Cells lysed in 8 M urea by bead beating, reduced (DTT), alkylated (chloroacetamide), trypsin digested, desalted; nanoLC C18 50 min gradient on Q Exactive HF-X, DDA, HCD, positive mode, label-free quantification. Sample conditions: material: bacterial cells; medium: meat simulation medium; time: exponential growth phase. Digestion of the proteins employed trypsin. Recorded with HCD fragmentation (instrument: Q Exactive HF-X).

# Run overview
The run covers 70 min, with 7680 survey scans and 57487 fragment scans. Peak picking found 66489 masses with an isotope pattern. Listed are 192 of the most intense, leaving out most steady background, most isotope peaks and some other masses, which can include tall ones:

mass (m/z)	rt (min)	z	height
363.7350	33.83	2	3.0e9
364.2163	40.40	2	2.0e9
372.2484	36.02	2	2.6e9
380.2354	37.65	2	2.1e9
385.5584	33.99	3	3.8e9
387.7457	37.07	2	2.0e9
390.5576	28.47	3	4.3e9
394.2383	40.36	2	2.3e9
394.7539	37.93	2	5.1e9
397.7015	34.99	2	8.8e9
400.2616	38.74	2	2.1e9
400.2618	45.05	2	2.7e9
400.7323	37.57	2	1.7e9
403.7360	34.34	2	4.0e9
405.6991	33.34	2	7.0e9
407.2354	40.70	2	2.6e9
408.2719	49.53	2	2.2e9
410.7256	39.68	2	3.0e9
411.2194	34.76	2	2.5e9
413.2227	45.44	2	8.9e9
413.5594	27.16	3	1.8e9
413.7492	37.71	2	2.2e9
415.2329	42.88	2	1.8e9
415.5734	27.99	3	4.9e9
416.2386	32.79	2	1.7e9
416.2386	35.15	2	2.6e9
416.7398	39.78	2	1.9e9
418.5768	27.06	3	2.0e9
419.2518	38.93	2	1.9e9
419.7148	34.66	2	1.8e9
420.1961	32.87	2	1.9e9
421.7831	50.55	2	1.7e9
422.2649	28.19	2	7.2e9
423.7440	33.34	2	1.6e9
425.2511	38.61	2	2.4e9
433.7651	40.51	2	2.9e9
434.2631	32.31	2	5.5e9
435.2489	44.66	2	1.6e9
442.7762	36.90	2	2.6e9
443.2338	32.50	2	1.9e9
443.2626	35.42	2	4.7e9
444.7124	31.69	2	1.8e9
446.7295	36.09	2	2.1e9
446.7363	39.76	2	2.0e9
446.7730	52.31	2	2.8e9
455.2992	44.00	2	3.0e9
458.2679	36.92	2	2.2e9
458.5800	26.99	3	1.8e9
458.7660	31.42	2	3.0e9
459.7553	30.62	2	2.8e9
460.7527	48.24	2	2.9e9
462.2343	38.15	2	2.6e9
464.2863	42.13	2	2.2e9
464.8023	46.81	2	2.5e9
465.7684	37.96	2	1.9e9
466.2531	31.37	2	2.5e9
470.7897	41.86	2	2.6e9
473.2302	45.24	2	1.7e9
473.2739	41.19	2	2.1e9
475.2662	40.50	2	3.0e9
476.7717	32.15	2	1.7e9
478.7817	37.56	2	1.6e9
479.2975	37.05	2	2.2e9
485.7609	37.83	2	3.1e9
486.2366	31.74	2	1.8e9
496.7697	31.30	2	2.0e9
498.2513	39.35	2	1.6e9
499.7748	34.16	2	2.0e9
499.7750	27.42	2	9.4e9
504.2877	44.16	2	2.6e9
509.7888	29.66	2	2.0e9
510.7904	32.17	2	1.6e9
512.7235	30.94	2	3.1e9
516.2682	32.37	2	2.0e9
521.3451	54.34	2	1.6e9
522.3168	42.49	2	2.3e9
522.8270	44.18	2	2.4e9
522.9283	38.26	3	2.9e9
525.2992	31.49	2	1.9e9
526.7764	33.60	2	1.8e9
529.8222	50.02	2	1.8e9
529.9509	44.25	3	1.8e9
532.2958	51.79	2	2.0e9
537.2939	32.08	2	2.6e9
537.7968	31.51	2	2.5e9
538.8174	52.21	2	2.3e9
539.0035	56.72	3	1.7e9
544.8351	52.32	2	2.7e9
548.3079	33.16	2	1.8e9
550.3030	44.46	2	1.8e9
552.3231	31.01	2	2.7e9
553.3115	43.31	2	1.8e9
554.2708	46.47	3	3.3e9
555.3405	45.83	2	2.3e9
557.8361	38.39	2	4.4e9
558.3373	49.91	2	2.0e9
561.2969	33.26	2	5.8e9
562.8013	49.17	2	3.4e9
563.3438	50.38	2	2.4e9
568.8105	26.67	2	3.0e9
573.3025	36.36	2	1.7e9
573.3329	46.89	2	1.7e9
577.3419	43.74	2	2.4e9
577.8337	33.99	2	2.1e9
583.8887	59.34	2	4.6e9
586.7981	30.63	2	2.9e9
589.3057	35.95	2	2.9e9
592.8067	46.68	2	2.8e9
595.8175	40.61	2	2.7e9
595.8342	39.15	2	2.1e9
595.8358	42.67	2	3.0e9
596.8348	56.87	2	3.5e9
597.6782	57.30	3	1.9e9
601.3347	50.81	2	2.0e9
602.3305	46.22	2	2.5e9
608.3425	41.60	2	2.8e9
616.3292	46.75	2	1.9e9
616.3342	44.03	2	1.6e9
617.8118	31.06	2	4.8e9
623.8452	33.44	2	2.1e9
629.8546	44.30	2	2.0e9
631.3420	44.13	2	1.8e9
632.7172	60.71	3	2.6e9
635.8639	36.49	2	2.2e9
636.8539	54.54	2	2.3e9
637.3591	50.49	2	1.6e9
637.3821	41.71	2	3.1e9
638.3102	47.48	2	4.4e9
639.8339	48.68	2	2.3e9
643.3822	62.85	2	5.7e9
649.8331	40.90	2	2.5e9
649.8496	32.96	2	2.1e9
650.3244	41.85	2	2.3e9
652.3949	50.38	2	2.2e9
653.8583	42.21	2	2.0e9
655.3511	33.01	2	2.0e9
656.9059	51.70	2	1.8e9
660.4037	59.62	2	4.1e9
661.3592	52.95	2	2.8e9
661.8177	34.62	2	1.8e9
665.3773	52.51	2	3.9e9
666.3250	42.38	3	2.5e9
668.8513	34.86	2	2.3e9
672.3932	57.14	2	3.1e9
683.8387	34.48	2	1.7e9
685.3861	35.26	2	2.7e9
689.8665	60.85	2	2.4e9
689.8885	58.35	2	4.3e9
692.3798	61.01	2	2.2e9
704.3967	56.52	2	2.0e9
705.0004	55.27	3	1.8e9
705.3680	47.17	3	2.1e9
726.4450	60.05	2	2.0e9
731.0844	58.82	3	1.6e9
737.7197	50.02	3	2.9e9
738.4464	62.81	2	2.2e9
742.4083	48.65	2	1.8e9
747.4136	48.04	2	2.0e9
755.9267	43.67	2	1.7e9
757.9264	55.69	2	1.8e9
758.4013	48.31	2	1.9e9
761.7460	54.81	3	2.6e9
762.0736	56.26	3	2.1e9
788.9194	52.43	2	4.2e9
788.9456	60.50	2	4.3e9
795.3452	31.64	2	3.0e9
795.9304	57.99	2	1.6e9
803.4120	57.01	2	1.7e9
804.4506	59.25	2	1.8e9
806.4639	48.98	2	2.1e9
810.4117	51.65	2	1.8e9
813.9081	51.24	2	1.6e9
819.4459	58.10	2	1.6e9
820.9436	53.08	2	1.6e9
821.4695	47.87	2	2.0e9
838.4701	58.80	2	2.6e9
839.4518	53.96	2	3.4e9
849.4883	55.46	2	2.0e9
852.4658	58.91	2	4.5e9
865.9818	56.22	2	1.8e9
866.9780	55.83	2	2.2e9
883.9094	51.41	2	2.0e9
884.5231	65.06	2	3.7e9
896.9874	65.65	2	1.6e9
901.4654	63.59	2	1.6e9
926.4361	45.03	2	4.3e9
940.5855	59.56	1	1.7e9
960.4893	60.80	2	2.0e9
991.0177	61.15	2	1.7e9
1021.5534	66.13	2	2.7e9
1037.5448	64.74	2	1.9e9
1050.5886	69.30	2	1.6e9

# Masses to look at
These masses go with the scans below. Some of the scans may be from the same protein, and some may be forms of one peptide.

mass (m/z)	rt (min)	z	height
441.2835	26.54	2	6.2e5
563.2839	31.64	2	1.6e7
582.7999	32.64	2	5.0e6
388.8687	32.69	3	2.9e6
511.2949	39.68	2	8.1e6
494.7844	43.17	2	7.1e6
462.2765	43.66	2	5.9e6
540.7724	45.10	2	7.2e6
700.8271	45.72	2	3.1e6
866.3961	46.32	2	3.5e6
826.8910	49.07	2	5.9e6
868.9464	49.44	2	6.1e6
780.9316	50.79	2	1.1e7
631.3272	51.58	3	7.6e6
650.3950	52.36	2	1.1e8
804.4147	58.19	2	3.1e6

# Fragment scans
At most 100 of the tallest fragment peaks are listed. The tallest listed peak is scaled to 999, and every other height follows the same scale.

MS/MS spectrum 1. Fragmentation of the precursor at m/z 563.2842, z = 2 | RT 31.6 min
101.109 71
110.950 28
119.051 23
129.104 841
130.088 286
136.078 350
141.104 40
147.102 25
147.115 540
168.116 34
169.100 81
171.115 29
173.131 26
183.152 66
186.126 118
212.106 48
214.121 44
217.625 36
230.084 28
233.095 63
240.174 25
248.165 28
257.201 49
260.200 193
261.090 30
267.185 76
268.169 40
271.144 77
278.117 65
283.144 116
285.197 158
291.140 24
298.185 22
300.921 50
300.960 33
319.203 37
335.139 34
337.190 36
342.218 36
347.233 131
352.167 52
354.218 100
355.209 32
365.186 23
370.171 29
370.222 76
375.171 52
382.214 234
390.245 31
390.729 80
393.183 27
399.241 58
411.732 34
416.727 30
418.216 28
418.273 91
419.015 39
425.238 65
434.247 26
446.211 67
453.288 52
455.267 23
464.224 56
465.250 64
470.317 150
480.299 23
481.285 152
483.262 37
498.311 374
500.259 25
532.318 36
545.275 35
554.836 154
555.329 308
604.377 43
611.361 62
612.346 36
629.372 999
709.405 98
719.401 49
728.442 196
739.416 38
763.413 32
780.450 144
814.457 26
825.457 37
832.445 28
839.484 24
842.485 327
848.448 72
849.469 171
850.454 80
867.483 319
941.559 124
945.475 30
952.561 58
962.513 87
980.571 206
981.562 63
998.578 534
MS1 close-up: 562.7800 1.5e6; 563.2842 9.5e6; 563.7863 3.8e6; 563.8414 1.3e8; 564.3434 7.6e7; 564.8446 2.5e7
Peak labels: [(147.115, "y1"), (248.165, "y2"), (319.203, "y3"), (604.377, "y6"), (719.401, "y7"), (848.448, "y8"), (278.117, "b2"), (129.104, "y1-H2O"), (130.088, "y1-NH3"), (945.475, "y9-NH3"), (261.090, "b2-NH3"), (101.109, "imm. K"), (136.078, "imm. Y")]
Shortlist:
* YNEDTLAATK (confidence 90%)
Another precursor seems to contribute: KGVNVPNASIK, 2+, precursor 563.84. Ions: b2 186.126, y2 260.200, b3 285.197, y3 347.233, b4 399.241, y4 418.273, b5 498.311, y5 532.318, y6 629.372, b7 709.405, y7 728.442, b8 780.450, y8 842.485, b9 867.483, y9 941.559, b10 980.571, y10 998.578

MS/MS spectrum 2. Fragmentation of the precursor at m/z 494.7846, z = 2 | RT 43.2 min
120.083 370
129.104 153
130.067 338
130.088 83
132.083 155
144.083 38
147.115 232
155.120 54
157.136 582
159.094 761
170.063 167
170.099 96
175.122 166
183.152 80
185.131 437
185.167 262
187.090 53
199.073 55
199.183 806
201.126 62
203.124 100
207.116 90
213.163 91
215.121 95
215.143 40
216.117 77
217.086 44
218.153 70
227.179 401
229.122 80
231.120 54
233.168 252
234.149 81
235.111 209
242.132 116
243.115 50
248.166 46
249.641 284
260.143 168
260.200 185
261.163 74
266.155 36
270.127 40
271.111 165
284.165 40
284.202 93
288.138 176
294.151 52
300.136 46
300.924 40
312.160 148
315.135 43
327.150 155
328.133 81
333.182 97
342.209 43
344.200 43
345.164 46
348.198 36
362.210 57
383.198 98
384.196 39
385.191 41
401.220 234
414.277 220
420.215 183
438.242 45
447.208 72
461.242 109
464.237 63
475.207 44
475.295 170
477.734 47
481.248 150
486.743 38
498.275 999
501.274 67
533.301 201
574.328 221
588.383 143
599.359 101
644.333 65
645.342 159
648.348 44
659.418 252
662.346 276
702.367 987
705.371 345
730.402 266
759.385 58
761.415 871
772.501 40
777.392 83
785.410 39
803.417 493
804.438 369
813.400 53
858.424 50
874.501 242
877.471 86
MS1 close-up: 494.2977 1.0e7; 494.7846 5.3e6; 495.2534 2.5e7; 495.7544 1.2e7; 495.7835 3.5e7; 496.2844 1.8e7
Peak labels: [(147.115, "y1"), (218.153, "y2"), (461.242, "y4"), (574.328, "y5"), (705.371, "y6"), (804.438, "y7"), (185.131, "b2"), (284.202, "b3"), (129.104, "y1-H2O"), (130.088, "y1-NH3"), (201.126, "y2-NH3"), (157.136, "a2")]
Shortlist:
* ALVMLNEAK (confidence 99%)
Another precursor seems to contribute: WTGFPPER, 2+, precursor 495.25. Ions: y1 175.122, b2 288.138, b3 345.164, y3 401.220, y4 498.275, y5 645.342, y6 702.367, y7 803.417

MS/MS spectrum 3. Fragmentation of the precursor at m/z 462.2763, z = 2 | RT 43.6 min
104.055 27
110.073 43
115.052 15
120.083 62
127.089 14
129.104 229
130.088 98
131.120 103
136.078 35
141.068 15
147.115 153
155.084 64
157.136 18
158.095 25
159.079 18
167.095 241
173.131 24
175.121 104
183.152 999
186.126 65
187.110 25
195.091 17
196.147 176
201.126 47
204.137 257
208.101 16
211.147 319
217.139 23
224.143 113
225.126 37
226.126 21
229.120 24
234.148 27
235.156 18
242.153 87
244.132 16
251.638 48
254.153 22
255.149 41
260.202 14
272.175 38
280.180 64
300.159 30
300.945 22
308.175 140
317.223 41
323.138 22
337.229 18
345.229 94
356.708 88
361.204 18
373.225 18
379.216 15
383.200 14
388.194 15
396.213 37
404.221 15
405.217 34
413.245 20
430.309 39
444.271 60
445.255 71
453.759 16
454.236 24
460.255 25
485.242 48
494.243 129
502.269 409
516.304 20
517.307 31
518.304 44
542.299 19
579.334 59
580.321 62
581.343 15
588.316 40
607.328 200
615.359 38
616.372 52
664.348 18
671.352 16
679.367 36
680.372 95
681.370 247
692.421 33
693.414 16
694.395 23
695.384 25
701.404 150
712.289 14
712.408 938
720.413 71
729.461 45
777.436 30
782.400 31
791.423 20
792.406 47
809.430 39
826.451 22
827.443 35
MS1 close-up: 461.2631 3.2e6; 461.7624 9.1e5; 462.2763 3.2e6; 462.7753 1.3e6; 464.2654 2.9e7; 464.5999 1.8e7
Peak labels: -
Shortlist: unknown

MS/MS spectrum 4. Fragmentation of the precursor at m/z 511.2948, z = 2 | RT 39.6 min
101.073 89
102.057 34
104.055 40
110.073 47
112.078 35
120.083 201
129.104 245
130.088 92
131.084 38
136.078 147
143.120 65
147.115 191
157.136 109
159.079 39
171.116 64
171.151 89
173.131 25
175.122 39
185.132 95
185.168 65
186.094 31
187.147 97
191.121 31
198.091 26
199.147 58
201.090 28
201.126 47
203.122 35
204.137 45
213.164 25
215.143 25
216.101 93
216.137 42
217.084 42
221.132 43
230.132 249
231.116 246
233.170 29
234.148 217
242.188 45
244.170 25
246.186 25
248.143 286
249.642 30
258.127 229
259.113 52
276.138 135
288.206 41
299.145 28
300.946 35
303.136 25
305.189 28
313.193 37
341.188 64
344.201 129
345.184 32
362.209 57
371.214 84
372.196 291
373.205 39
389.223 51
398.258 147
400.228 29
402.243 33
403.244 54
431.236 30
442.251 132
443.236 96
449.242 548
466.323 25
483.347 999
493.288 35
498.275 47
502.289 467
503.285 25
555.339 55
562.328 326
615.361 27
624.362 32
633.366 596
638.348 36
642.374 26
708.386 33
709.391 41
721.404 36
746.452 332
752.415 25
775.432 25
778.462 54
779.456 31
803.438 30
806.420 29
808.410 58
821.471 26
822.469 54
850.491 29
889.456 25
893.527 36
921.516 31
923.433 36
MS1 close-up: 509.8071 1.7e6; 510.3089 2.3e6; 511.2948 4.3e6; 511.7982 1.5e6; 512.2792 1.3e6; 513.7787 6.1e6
Peak labels: [(147.115, "y1"), (234.148, "y2"), (362.209, "y3"), (449.242, "y4"), (562.328, "y5"), (633.366, "y6"), (746.452, "y7"), (893.527, "y8"), (276.138, "b2"), (389.223, "b3"), (129.104, "y1-H2O"), (130.088, "y1-NH3"), (216.137, "y2-H2O"), (344.201, "y3-H2O"), (345.184, "y3-NH3"), (615.361, "y6-H2O"), (258.127, "b2-H2O"), (259.113, "b2-NH3"), (371.214, "b3-H2O"), (372.196, "b3-NH3"), (442.251, "b4-H2O"), (443.236, "b4-NH3"), (555.339, "b5-H2O"), (642.374, "b6-H2O"), (101.073, "a1"), (248.143, "a2"), (502.289, "precursor-H2O²⁺"), (157.136, "internal-IA-CO"), (173.131, "internal-IS-CO"), (185.132, "internal-IA"), (198.091, "internal-SQ-H2O"), (201.126, "internal-IS"), (216.101, "internal-SQ"), (303.136, "internal-SQS"), (400.228, "internal-AISQ"), (120.083, "imm. F")]
Shortlist:
* QFIAISQSK (confidence 99%)

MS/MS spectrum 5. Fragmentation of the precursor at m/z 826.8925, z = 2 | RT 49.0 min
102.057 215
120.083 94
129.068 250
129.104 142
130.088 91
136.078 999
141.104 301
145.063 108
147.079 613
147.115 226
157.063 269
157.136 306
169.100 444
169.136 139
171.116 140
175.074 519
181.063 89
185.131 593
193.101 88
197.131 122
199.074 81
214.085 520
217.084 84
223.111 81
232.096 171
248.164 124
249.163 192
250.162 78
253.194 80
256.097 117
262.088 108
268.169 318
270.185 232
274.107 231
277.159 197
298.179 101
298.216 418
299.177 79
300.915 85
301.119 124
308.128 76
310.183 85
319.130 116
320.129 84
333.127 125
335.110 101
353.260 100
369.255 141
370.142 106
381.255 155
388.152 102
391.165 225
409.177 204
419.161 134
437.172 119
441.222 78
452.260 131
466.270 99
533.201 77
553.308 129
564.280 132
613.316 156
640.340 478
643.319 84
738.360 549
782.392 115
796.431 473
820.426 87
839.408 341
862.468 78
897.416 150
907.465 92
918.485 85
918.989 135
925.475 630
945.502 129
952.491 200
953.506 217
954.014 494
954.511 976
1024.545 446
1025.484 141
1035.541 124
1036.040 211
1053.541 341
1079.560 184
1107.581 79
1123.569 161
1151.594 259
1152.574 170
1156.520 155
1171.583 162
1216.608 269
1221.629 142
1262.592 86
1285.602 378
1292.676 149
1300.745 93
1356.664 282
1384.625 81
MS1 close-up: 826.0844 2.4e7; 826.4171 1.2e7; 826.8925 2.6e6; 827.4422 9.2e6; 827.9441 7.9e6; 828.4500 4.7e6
Peak labels: [(147.115, "y1"), (310.183, "y2"), (441.222, "y3"), (738.360, "y6"), (839.408, "y7"), (952.491, "y8"), (1053.541, "y9"), (1216.608, "y10"), (217.084, "b2"), (274.107, "b3"), (437.172, "b4"), (129.104, "y1-H2O"), (130.088, "y1-NH3"), (199.074, "b2-H2O"), (256.097, "b3-H2O"), (419.161, "b4-H2O"), (897.416, "b8-H2O"), (102.057, "a1"), (409.177, "a4"), (308.128, "internal-SGY"), (136.078, "imm. Y")]
Shortlist:
* ESGYYTLTPAEMYK (confidence 99%)
Another precursor seems to contribute: ALIANM(+15.99)VEGVSTGFTK, 2+, precursor 827.44. Ions: b2 185.131, y2 248.164, b3 298.216, b4 369.255, y4 452.260, y5 553.308, y6 640.340, y8 796.431, y9 925.475, y10 1024.545, y11 1171.583, y13 1356.664

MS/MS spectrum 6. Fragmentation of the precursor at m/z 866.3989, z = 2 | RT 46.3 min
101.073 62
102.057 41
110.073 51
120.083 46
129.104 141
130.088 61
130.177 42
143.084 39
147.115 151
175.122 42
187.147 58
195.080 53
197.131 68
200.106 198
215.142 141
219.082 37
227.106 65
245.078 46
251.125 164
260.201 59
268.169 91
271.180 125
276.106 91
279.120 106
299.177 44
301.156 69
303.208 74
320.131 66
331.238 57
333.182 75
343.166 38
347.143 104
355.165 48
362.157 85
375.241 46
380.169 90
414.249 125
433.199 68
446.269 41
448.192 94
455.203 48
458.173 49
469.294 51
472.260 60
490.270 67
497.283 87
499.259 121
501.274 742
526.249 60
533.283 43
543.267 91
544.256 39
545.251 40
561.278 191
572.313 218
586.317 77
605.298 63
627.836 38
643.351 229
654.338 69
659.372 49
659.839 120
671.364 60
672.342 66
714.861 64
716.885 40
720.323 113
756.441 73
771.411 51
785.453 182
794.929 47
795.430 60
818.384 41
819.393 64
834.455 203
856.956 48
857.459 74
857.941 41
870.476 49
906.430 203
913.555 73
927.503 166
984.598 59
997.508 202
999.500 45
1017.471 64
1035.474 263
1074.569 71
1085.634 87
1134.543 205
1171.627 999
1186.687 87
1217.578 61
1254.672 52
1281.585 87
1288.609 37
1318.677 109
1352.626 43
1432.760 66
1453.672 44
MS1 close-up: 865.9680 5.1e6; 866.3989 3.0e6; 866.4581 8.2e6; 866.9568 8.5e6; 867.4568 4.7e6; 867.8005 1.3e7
Peak labels: [(175.122, "y1"), (375.241, "y3"), (490.270, "y4"), (605.298, "y5"), (720.323, "y6"), (819.393, "y7"), (906.430, "y8"), (1035.474, "y9"), (1134.543, "y10"), (1281.585, "y11"), (1352.626, "y12"), (1453.672, "y13"), (279.120, "b2"), (380.169, "b3"), (472.260, "y4-H2O"), (1017.471, "y9-H2O"), (1217.578, "y11-CH4SO"), (362.157, "b3-H2O"), (433.199, "b4-H2O"), (251.125, "a2"), (102.057, "imm. E"), (120.083, "imm. F")]
Shortlist:
* MFTAM(+15.99)VESVDDDVTR (confidence 99%)
Another precursor seems to contribute: LTAQM(+15.99)PFGNIAAPAGEK, 2+, precursor 866.45. Ions: y1 147.115, b2 215.142, y3 333.182, y5 501.274, b5 561.278, y6 572.313, y7 643.351, y8 756.441, y9 870.476, y10 927.503, y11 1074.569, y12 1171.627

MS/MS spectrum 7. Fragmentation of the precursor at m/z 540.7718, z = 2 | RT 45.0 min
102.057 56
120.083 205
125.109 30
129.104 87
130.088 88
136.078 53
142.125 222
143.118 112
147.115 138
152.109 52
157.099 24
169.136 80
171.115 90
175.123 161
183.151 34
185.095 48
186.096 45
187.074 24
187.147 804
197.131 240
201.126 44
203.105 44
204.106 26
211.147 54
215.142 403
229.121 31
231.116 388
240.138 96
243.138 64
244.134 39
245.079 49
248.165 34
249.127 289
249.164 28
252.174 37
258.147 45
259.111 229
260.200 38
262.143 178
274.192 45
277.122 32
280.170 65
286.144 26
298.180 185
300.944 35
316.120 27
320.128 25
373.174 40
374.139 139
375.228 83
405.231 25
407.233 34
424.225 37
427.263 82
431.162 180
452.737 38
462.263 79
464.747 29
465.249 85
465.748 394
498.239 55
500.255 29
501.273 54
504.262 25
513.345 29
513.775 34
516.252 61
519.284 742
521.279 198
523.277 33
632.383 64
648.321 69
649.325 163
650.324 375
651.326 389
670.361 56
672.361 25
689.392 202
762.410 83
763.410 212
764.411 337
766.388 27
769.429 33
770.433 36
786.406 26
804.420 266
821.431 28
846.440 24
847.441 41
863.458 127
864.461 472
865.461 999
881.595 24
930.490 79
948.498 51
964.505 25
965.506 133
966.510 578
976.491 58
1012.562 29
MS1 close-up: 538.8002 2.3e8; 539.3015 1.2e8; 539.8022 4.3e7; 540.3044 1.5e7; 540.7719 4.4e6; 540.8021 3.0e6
Peak labels: [(147.115, "y1"), (262.143, "y2"), (375.228, "y3"), (462.263, "y4"), (519.284, "y5"), (689.392, "y7"), (804.420, "y8"), (277.122, "b2"), (129.104, "y1-H2O"), (130.088, "y1-NH3"), (244.134, "y2-H2O"), (501.273, "y5-H2O"), (672.361, "y7-NH3"), (786.406, "y8-H2O"), (259.111, "b2-H2O"), (374.139, "b3-H2O"), (431.162, "b4-H2O"), (102.057, "a1"), (249.127, "a2"), (240.138, "internal-IGS-H2O"), (258.147, "internal-IGS"), (286.144, "internal-DGI"), (320.128, "internal-FDG"), (373.174, "internal-GSLD"), (120.083, "imm. F")]
Shortlist:
* EFDGIGSLDK (confidence 99%)

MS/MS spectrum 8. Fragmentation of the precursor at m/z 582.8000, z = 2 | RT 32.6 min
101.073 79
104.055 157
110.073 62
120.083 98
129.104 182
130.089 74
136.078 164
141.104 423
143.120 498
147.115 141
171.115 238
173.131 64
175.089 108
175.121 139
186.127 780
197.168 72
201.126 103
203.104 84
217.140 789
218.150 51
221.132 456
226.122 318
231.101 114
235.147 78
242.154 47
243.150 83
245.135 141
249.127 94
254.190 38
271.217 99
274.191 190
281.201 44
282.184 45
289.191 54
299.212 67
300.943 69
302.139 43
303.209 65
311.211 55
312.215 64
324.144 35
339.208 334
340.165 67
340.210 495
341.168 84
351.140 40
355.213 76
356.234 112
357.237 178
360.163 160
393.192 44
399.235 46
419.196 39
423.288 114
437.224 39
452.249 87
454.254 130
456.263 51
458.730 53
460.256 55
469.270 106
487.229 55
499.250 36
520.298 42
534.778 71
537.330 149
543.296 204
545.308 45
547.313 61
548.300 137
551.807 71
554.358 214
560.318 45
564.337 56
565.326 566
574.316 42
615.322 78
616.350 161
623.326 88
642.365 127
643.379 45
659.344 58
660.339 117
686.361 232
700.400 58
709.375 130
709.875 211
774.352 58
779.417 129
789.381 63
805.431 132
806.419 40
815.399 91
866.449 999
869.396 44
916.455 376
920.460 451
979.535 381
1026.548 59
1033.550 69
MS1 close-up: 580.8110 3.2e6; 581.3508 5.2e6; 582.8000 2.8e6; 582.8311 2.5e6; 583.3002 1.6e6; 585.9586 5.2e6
Peak labels: [(147.115, "y1"), (218.150, "y2"), (355.213, "y3"), (456.263, "y4"), (543.296, "y5"), (642.365, "y6"), (805.431, "y7"), (920.460, "y8"), (1033.550, "y9"), (245.135, "b2"), (360.163, "b3"), (129.104, "y1-H2O"), (130.089, "y1-NH3"), (201.126, "y2-NH3"), (217.140, "a2"), (104.055, "imm. M"), (110.073, "imm. H"), (136.078, "imm. Y")]
Shortlist:
* MIDYVSTHAK (confidence 99%)

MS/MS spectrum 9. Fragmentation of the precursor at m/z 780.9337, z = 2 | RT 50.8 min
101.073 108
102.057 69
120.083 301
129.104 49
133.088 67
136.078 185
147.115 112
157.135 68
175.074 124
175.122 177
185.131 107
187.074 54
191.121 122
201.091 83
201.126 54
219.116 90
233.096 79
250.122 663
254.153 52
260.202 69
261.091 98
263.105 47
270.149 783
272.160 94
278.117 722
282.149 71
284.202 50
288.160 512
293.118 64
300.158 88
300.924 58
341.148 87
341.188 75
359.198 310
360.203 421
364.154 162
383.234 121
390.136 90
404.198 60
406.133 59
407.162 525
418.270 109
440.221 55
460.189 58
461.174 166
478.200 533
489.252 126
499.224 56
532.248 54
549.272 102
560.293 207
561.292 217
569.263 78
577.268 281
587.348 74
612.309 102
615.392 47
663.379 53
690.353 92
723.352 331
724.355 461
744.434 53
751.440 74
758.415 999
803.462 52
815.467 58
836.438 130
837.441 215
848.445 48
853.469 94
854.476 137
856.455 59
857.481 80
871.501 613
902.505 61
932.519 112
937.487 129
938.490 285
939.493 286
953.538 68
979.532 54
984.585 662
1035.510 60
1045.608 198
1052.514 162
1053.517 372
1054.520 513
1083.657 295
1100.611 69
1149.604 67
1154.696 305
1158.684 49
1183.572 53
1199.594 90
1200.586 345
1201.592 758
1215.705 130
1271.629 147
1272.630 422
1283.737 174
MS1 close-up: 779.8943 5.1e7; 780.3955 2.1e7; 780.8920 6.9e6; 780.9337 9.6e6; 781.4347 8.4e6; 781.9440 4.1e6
Peak labels: [(147.115, "y1"), (260.202, "y2"), (418.270, "y4"), (758.415, "y7"), (871.501, "y8"), (984.585, "y9"), (1083.657, "y10"), (1154.696, "y11"), (1283.737, "y12"), (278.117, "b2"), (407.162, "b3"), (478.200, "b4"), (577.268, "b5"), (690.353, "b6"), (129.104, "y1-H2O"), (854.476, "y8-NH3"), (261.091, "b2-NH3"), (390.136, "b3-NH3"), (460.189, "b4-H2O"), (461.174, "b4-NH3"), (250.122, "a2"), (549.272, "a5"), (282.149, "internal-EAV-H2O"), (284.202, "internal-AVI"), (300.158, "internal-EAV"), (341.148, "internal-PNE"), (364.154, "internal-YEA"), (499.224, "internal-PNESA"), (612.309, "internal-PNESAL"), (102.057, "imm. E"), (136.078, "imm. Y")]
Shortlist:
* NYEAVILPNESALK (confidence 90%)
Another precursor seems to contribute: SSLAFDTLYAEGQR, 2+, precursor 779.39. Ions: b2 175.074, y1 175.122, b3 288.160, b4 359.198, y3 360.203, y4 489.252, y6 723.352, y7 836.438, y8 937.487, y9 1052.514, y10 1199.594

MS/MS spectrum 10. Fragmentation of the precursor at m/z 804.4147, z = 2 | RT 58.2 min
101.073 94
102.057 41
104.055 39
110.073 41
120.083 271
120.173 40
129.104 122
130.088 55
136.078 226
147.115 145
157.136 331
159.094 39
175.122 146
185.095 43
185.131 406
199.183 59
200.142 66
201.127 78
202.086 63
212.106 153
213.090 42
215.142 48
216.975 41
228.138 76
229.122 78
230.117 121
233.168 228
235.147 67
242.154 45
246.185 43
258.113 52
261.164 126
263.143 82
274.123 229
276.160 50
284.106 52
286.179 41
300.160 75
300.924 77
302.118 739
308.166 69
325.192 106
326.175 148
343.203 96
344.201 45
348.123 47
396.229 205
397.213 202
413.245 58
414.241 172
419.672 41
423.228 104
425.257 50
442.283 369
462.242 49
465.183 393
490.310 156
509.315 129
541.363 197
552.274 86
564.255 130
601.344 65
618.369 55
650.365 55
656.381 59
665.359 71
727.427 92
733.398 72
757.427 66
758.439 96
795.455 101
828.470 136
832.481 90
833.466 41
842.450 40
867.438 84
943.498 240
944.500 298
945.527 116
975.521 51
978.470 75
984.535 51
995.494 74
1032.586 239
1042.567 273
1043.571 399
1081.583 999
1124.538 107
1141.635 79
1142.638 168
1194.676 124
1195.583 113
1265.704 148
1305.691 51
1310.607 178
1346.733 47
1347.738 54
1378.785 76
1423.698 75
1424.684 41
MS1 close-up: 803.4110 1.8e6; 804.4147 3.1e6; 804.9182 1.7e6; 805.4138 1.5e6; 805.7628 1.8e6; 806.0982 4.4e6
Peak labels: [(147.115, "y1"), (276.160, "y2"), (423.228, "y3"), (552.274, "y4"), (665.359, "y5"), (867.438, "y6"), (995.494, "y7"), (1124.538, "y8"), (1195.583, "y9"), (1310.607, "y10"), (1423.698, "y11"), (185.131, "b2"), (413.245, "b4"), (129.104, "y1-H2O"), (130.088, "y1-NH3"), (978.470, "y7-NH3"), (157.136, "a2"), (101.073, "imm. Q"), (102.057, "imm. E"), (120.083, "imm. F"), (159.094, "imm. W")]
Shortlist:
* ALLDAEQW(+15.99)LEFEK (confidence 90%)

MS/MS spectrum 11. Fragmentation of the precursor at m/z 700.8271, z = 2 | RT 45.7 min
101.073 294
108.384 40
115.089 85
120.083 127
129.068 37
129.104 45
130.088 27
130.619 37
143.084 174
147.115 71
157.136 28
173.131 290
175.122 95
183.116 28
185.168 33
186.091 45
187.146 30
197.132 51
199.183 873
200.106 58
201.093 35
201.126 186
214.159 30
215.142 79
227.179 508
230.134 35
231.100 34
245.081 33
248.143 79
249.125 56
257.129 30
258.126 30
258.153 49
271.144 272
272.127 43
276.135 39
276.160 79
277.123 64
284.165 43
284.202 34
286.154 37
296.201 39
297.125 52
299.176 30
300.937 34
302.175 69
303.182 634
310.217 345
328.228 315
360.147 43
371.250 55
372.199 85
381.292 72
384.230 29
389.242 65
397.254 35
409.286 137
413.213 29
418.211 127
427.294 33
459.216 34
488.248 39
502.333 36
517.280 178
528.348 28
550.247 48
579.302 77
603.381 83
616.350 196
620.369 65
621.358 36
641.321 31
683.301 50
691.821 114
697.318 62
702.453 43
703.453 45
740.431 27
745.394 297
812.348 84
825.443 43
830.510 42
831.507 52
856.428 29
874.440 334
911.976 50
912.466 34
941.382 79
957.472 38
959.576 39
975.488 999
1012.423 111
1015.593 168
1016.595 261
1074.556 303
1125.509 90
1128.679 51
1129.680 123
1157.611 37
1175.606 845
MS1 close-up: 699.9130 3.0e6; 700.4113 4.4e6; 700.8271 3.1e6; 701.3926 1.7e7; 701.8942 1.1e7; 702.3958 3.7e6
Peak labels: [(175.122, "y1"), (303.182, "y2"), (550.247, "y4"), (697.318, "y5"), (812.348, "y6"), (941.382, "y7"), (1012.423, "y8"), (1125.509, "y9"), (276.135, "b2"), (286.154, "y2-NH3"), (258.126, "b2-H2O"), (372.199, "b3-NH3"), (101.073, "a1"), (248.143, "a2"), (691.821, "precursor-H2O²⁺"), (120.083, "imm. F")]
Shortlist:
* QFLAEDFSC(+57.02)QR (confidence 99%)
Another precursor seems to contribute: AAQLGQQVTLIEK, 2+, precursor 699.91. Ions: b2 143.084, y1 147.115, b3 271.144, y2 276.160, b4 384.230, y3 389.242, y4 502.333, y5 603.381, y6 702.453, y7 830.510, y9 1015.593, y10 1128.679

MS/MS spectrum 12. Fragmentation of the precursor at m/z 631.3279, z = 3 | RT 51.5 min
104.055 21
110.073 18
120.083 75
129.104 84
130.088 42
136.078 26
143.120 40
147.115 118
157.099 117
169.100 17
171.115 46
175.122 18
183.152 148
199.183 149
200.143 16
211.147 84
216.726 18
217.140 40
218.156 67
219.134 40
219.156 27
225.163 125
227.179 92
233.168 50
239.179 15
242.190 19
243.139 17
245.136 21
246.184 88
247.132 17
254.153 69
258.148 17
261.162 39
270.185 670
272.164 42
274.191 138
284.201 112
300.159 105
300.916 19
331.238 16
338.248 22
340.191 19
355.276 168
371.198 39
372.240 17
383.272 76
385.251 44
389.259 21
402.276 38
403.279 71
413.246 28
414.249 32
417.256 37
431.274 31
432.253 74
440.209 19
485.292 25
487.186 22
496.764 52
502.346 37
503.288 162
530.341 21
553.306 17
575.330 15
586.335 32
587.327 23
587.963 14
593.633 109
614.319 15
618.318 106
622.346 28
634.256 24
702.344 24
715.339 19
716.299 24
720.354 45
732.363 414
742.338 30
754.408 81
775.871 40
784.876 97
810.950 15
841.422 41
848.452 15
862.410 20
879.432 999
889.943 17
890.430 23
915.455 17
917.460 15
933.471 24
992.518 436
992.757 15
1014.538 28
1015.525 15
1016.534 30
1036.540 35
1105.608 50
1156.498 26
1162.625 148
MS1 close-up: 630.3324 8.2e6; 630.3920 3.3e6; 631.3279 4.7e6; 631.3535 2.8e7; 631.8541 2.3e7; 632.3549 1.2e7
Peak labels: [(147.115, "y1"), (742.338, "y6"), (440.209, "y7²⁺"), (1156.498, "y9"), (720.354, "y12²⁺"), (784.876, "y13²⁺"), (841.422, "y14²⁺"), (889.943, "y15²⁺"), (593.633, "y15³⁺"), (211.147, "b2"), (129.104, "y1-H2O"), (130.088, "y1-NH3"), (258.148, "y2-H2O"), (775.871, "y13-H2O²⁺"), (183.152, "a2"), (110.073, "imm. H"), (136.078, "imm. Y")]
Shortlist:
* IPIEGLLNYHDSYTEK (confidence 90%)
Another precursor seems to contribute: VGLLFNDAGEVK, 2+, precursor 631.35. Ions: b2 157.099, y2 246.184, b3 270.185, b4 383.272, y4 432.253, y5 503.288, b5 530.341, y6 618.318, y7 732.363, y8 879.432, y9 992.518, y10 1105.608, y11 1162.625

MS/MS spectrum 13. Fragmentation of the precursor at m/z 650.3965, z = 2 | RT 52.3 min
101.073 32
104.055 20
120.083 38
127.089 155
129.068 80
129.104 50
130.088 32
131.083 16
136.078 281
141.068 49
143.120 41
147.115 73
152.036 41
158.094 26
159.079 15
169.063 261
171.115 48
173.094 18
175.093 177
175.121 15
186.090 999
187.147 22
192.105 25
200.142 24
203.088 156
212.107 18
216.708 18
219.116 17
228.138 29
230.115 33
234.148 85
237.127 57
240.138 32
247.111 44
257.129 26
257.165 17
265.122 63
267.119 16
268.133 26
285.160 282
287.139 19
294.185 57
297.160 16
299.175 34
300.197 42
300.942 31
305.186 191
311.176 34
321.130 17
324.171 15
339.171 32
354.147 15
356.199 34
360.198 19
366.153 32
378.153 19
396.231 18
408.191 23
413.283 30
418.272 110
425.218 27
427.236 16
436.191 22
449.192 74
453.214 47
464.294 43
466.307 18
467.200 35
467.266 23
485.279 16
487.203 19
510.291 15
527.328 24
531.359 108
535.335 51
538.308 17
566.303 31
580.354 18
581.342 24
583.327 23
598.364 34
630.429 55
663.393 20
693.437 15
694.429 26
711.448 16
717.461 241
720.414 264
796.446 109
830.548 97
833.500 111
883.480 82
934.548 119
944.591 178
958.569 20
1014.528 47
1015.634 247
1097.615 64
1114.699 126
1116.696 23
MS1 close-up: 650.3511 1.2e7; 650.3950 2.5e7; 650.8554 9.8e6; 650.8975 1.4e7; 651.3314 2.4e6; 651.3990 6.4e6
Peak labels: [(147.115, "y1"), (234.148, "y2"), (305.186, "y3"), (418.272, "y4"), (531.359, "y5"), (630.429, "y6"), (717.461, "y7"), (830.548, "y8"), (944.591, "y9"), (1015.634, "y10"), (1114.699, "y11"), (186.090, "b2"), (285.160, "b3"), (356.199, "b4"), (583.327, "b6"), (129.104, "y1-H2O"), (130.088, "y1-NH3"), (169.063, "b2-NH3"), (268.133, "b3-NH3"), (339.171, "b4-NH3"), (453.214, "b5-NH3"), (566.303, "b6-NH3"), (158.094, "a2"), (257.165, "a3"), (131.083, "internal-AS-CO"), (141.068, "internal-AS-H2O"), (143.120, "internal-VA-CO"), (159.079, "internal-AS"), (171.115, "internal-VA"), (200.142, "internal-QV-CO"), (228.138, "internal-QV"), (299.175, "internal-QVA"), (300.197, "internal-LSV"), (413.283, "internal-LSVL"), (101.073, "imm. Q")]
Shortlist:
* GQVANLSVLIASK (confidence 99%)
Another precursor seems to contribute: AMYTIGQAGLFK, 2+, precursor 650.35. Ions: b2 203.088, y2 294.185, b3 366.153, y4 464.294, b4 467.200, y5 535.335, y6 663.393, y7 720.414, y8 833.500, y9 934.548, y10 1097.615

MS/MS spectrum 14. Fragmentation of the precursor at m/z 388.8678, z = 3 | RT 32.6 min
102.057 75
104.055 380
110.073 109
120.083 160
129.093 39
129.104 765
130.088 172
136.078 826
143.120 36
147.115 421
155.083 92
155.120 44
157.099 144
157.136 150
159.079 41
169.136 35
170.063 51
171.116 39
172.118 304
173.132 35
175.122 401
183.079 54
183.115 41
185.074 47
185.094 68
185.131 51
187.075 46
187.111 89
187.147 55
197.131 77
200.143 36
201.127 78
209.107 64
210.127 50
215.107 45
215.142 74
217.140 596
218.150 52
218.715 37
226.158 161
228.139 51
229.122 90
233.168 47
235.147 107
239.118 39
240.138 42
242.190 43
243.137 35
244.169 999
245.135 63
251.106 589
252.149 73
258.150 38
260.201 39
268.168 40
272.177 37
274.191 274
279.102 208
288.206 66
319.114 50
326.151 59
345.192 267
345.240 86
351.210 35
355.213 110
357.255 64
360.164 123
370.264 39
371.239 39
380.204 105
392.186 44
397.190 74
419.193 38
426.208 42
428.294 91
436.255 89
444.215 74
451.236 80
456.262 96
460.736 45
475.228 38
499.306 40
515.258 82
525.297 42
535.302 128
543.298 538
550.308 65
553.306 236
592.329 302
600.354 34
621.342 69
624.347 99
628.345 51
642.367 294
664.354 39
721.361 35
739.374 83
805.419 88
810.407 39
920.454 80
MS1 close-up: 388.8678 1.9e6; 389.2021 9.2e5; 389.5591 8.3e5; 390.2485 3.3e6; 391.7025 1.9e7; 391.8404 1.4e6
The same neutral mass as scan 8, in a different charge state and at about the same time. Shared peaks include that scan's y1, y2, y3, y4, y5, y6, y7 and y8.
Peak labels: [(147.115, "y1"), (218.150, "y2"), (355.213, "y3"), (456.262, "y4"), (543.298, "y5"), (642.367, "y6"), (805.419, "y7"), (920.454, "y8"), (460.736, "y8²⁺"), (245.135, "b2"), (360.164, "b3"), (129.104, "y1-H2O"), (130.088, "y1-NH3"), (200.143, "y2-H2O"), (201.127, "y2-NH3"), (624.347, "y6-H2O"), (217.140, "a2"), (326.151, "internal-STH"), (392.186, "internal-IDY"), (397.190, "internal-STHA"), (104.055, "imm. M"), (110.073, "imm. H"), (136.078, "imm. Y")]
Shortlist:
* MIDYVSTHAK (confidence 99%)

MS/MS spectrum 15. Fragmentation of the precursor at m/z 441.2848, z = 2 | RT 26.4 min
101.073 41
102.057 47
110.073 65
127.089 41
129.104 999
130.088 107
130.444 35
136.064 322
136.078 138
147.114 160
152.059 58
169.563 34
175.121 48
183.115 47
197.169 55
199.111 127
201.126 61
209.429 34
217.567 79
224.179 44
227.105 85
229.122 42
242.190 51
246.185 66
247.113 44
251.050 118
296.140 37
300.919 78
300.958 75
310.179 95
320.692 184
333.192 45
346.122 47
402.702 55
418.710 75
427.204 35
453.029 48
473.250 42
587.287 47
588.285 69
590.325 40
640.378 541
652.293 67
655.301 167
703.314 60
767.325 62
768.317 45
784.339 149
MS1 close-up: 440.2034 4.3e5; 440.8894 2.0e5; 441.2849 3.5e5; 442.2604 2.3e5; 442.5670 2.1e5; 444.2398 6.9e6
Peak labels: -
Shortlist: none found

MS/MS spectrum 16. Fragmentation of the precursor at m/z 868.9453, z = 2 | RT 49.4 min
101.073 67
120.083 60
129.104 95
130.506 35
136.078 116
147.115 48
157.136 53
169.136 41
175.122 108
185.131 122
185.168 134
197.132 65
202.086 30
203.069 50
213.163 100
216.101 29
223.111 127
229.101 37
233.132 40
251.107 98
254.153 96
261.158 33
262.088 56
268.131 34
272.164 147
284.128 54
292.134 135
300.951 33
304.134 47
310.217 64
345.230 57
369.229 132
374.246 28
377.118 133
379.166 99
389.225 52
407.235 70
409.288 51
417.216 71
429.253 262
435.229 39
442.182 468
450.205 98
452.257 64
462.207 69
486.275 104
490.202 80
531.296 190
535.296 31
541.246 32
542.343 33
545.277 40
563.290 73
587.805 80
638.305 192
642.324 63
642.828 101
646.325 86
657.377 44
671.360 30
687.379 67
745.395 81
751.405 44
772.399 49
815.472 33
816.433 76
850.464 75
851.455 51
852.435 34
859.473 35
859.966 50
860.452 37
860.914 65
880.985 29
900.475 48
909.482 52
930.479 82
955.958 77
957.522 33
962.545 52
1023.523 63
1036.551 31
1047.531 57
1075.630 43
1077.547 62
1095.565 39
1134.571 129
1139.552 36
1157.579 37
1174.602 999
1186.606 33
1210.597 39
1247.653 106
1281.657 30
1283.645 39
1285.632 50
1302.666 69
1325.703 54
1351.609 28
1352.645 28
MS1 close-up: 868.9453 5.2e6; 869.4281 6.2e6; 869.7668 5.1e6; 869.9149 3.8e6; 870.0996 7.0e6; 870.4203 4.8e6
Peak labels: [(175.122, "y1"), (345.230, "y3"), (531.296, "y5"), (646.325, "y6"), (745.395, "y7"), (816.433, "y8"), (930.479, "y9"), (1077.547, "y10"), (1174.602, "y11"), (587.805, "y11²⁺"), (1302.666, "y12"), (185.131, "b2"), (272.164, "b3"), (435.229, "b4"), (563.290, "b5"), (1157.579, "y11-NH3"), (1285.632, "y12-NH3"), (642.828, "y12-H2O²⁺"), (254.153, "b3-H2O"), (417.216, "b4-H2O"), (545.277, "b5-H2O"), (157.136, "a2"), (407.235, "a4"), (535.296, "a5"), (379.166, "internal-SYQ"), (450.205, "internal-ASYQ"), (101.073, "imm. Q"), (120.083, "imm. F"), (136.078, "imm. Y")]
Shortlist:
* IASYQPFNAVDGEGIR (confidence 99%)

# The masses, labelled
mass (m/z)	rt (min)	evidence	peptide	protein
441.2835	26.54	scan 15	unlabelled	-
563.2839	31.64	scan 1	YNEDTLAATK	Polysaccharide deacetylase (A0A291BW83)
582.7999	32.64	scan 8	MIDYVSTHAK	NLPA lipoprotein (A0A1D2L278)
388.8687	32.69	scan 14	MIDYVSTHAK	NLPA lipoprotein (A0A1D2L278)
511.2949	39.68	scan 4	QFIAISQSK	NLPA lipoprotein (A0A1D2L278)
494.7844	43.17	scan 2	ALVMLNEAK	NLPA lipoprotein (A0A1D2L278)
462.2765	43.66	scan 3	unlabelled	-
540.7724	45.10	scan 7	EFDGIGSLDK	NLPA lipoprotein (A0A1D2L278)
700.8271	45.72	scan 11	QFLAEDFSC(+57.02)QR	nrdG
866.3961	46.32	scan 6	MFTAM(+15.99)VESVDDDVTR	secA
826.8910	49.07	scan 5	ESGYYTLTPAEMYK	Polysaccharide deacetylase (A0A291BW83)
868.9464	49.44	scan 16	IASYQPFNAVDGEGIR	nrdG
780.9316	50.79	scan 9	NYEAVILPNESALK	NLPA lipoprotein (A0A1D2L278)
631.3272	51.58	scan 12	IPIEGLLNYHDSYTEK	NLPA lipoprotein (A0A1D2L278)
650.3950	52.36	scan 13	GQVANLSVLIASK	atpF
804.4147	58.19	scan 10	ALLDAEQW(+15.99)LEFEK	secA

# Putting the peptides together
- Scans 1 and 5: 2 peptides of Polysaccharide deacetylase (CNY62_02980, A0A291BW83). These scans cover residues 91-104 and 220-229 of its 275 residues.
- Scans 2, 4, 7, 8, 9, 12 and 14: 6 peptides of NLPA lipoprotein (CNY62_04275, A0A1D2L278). These scans cover residues 145-153, 160-169, 193-206, 244-252, 254-263 and 271-286 of its 293 residues.
- Scans 6 and 10: 2 peptides of Protein translocase subunit SecA (secA, A0A1D2LTI2). These scans cover residues 699-711 and 757-771 of its 836 residues.
- Scans 11 and 16: 2 peptides of Anaerobic ribonucleoside-triphosphate reductase-activating protein (nrdG, A0A1D2LJR9). These scans cover residues 8-34 of its 183 residues.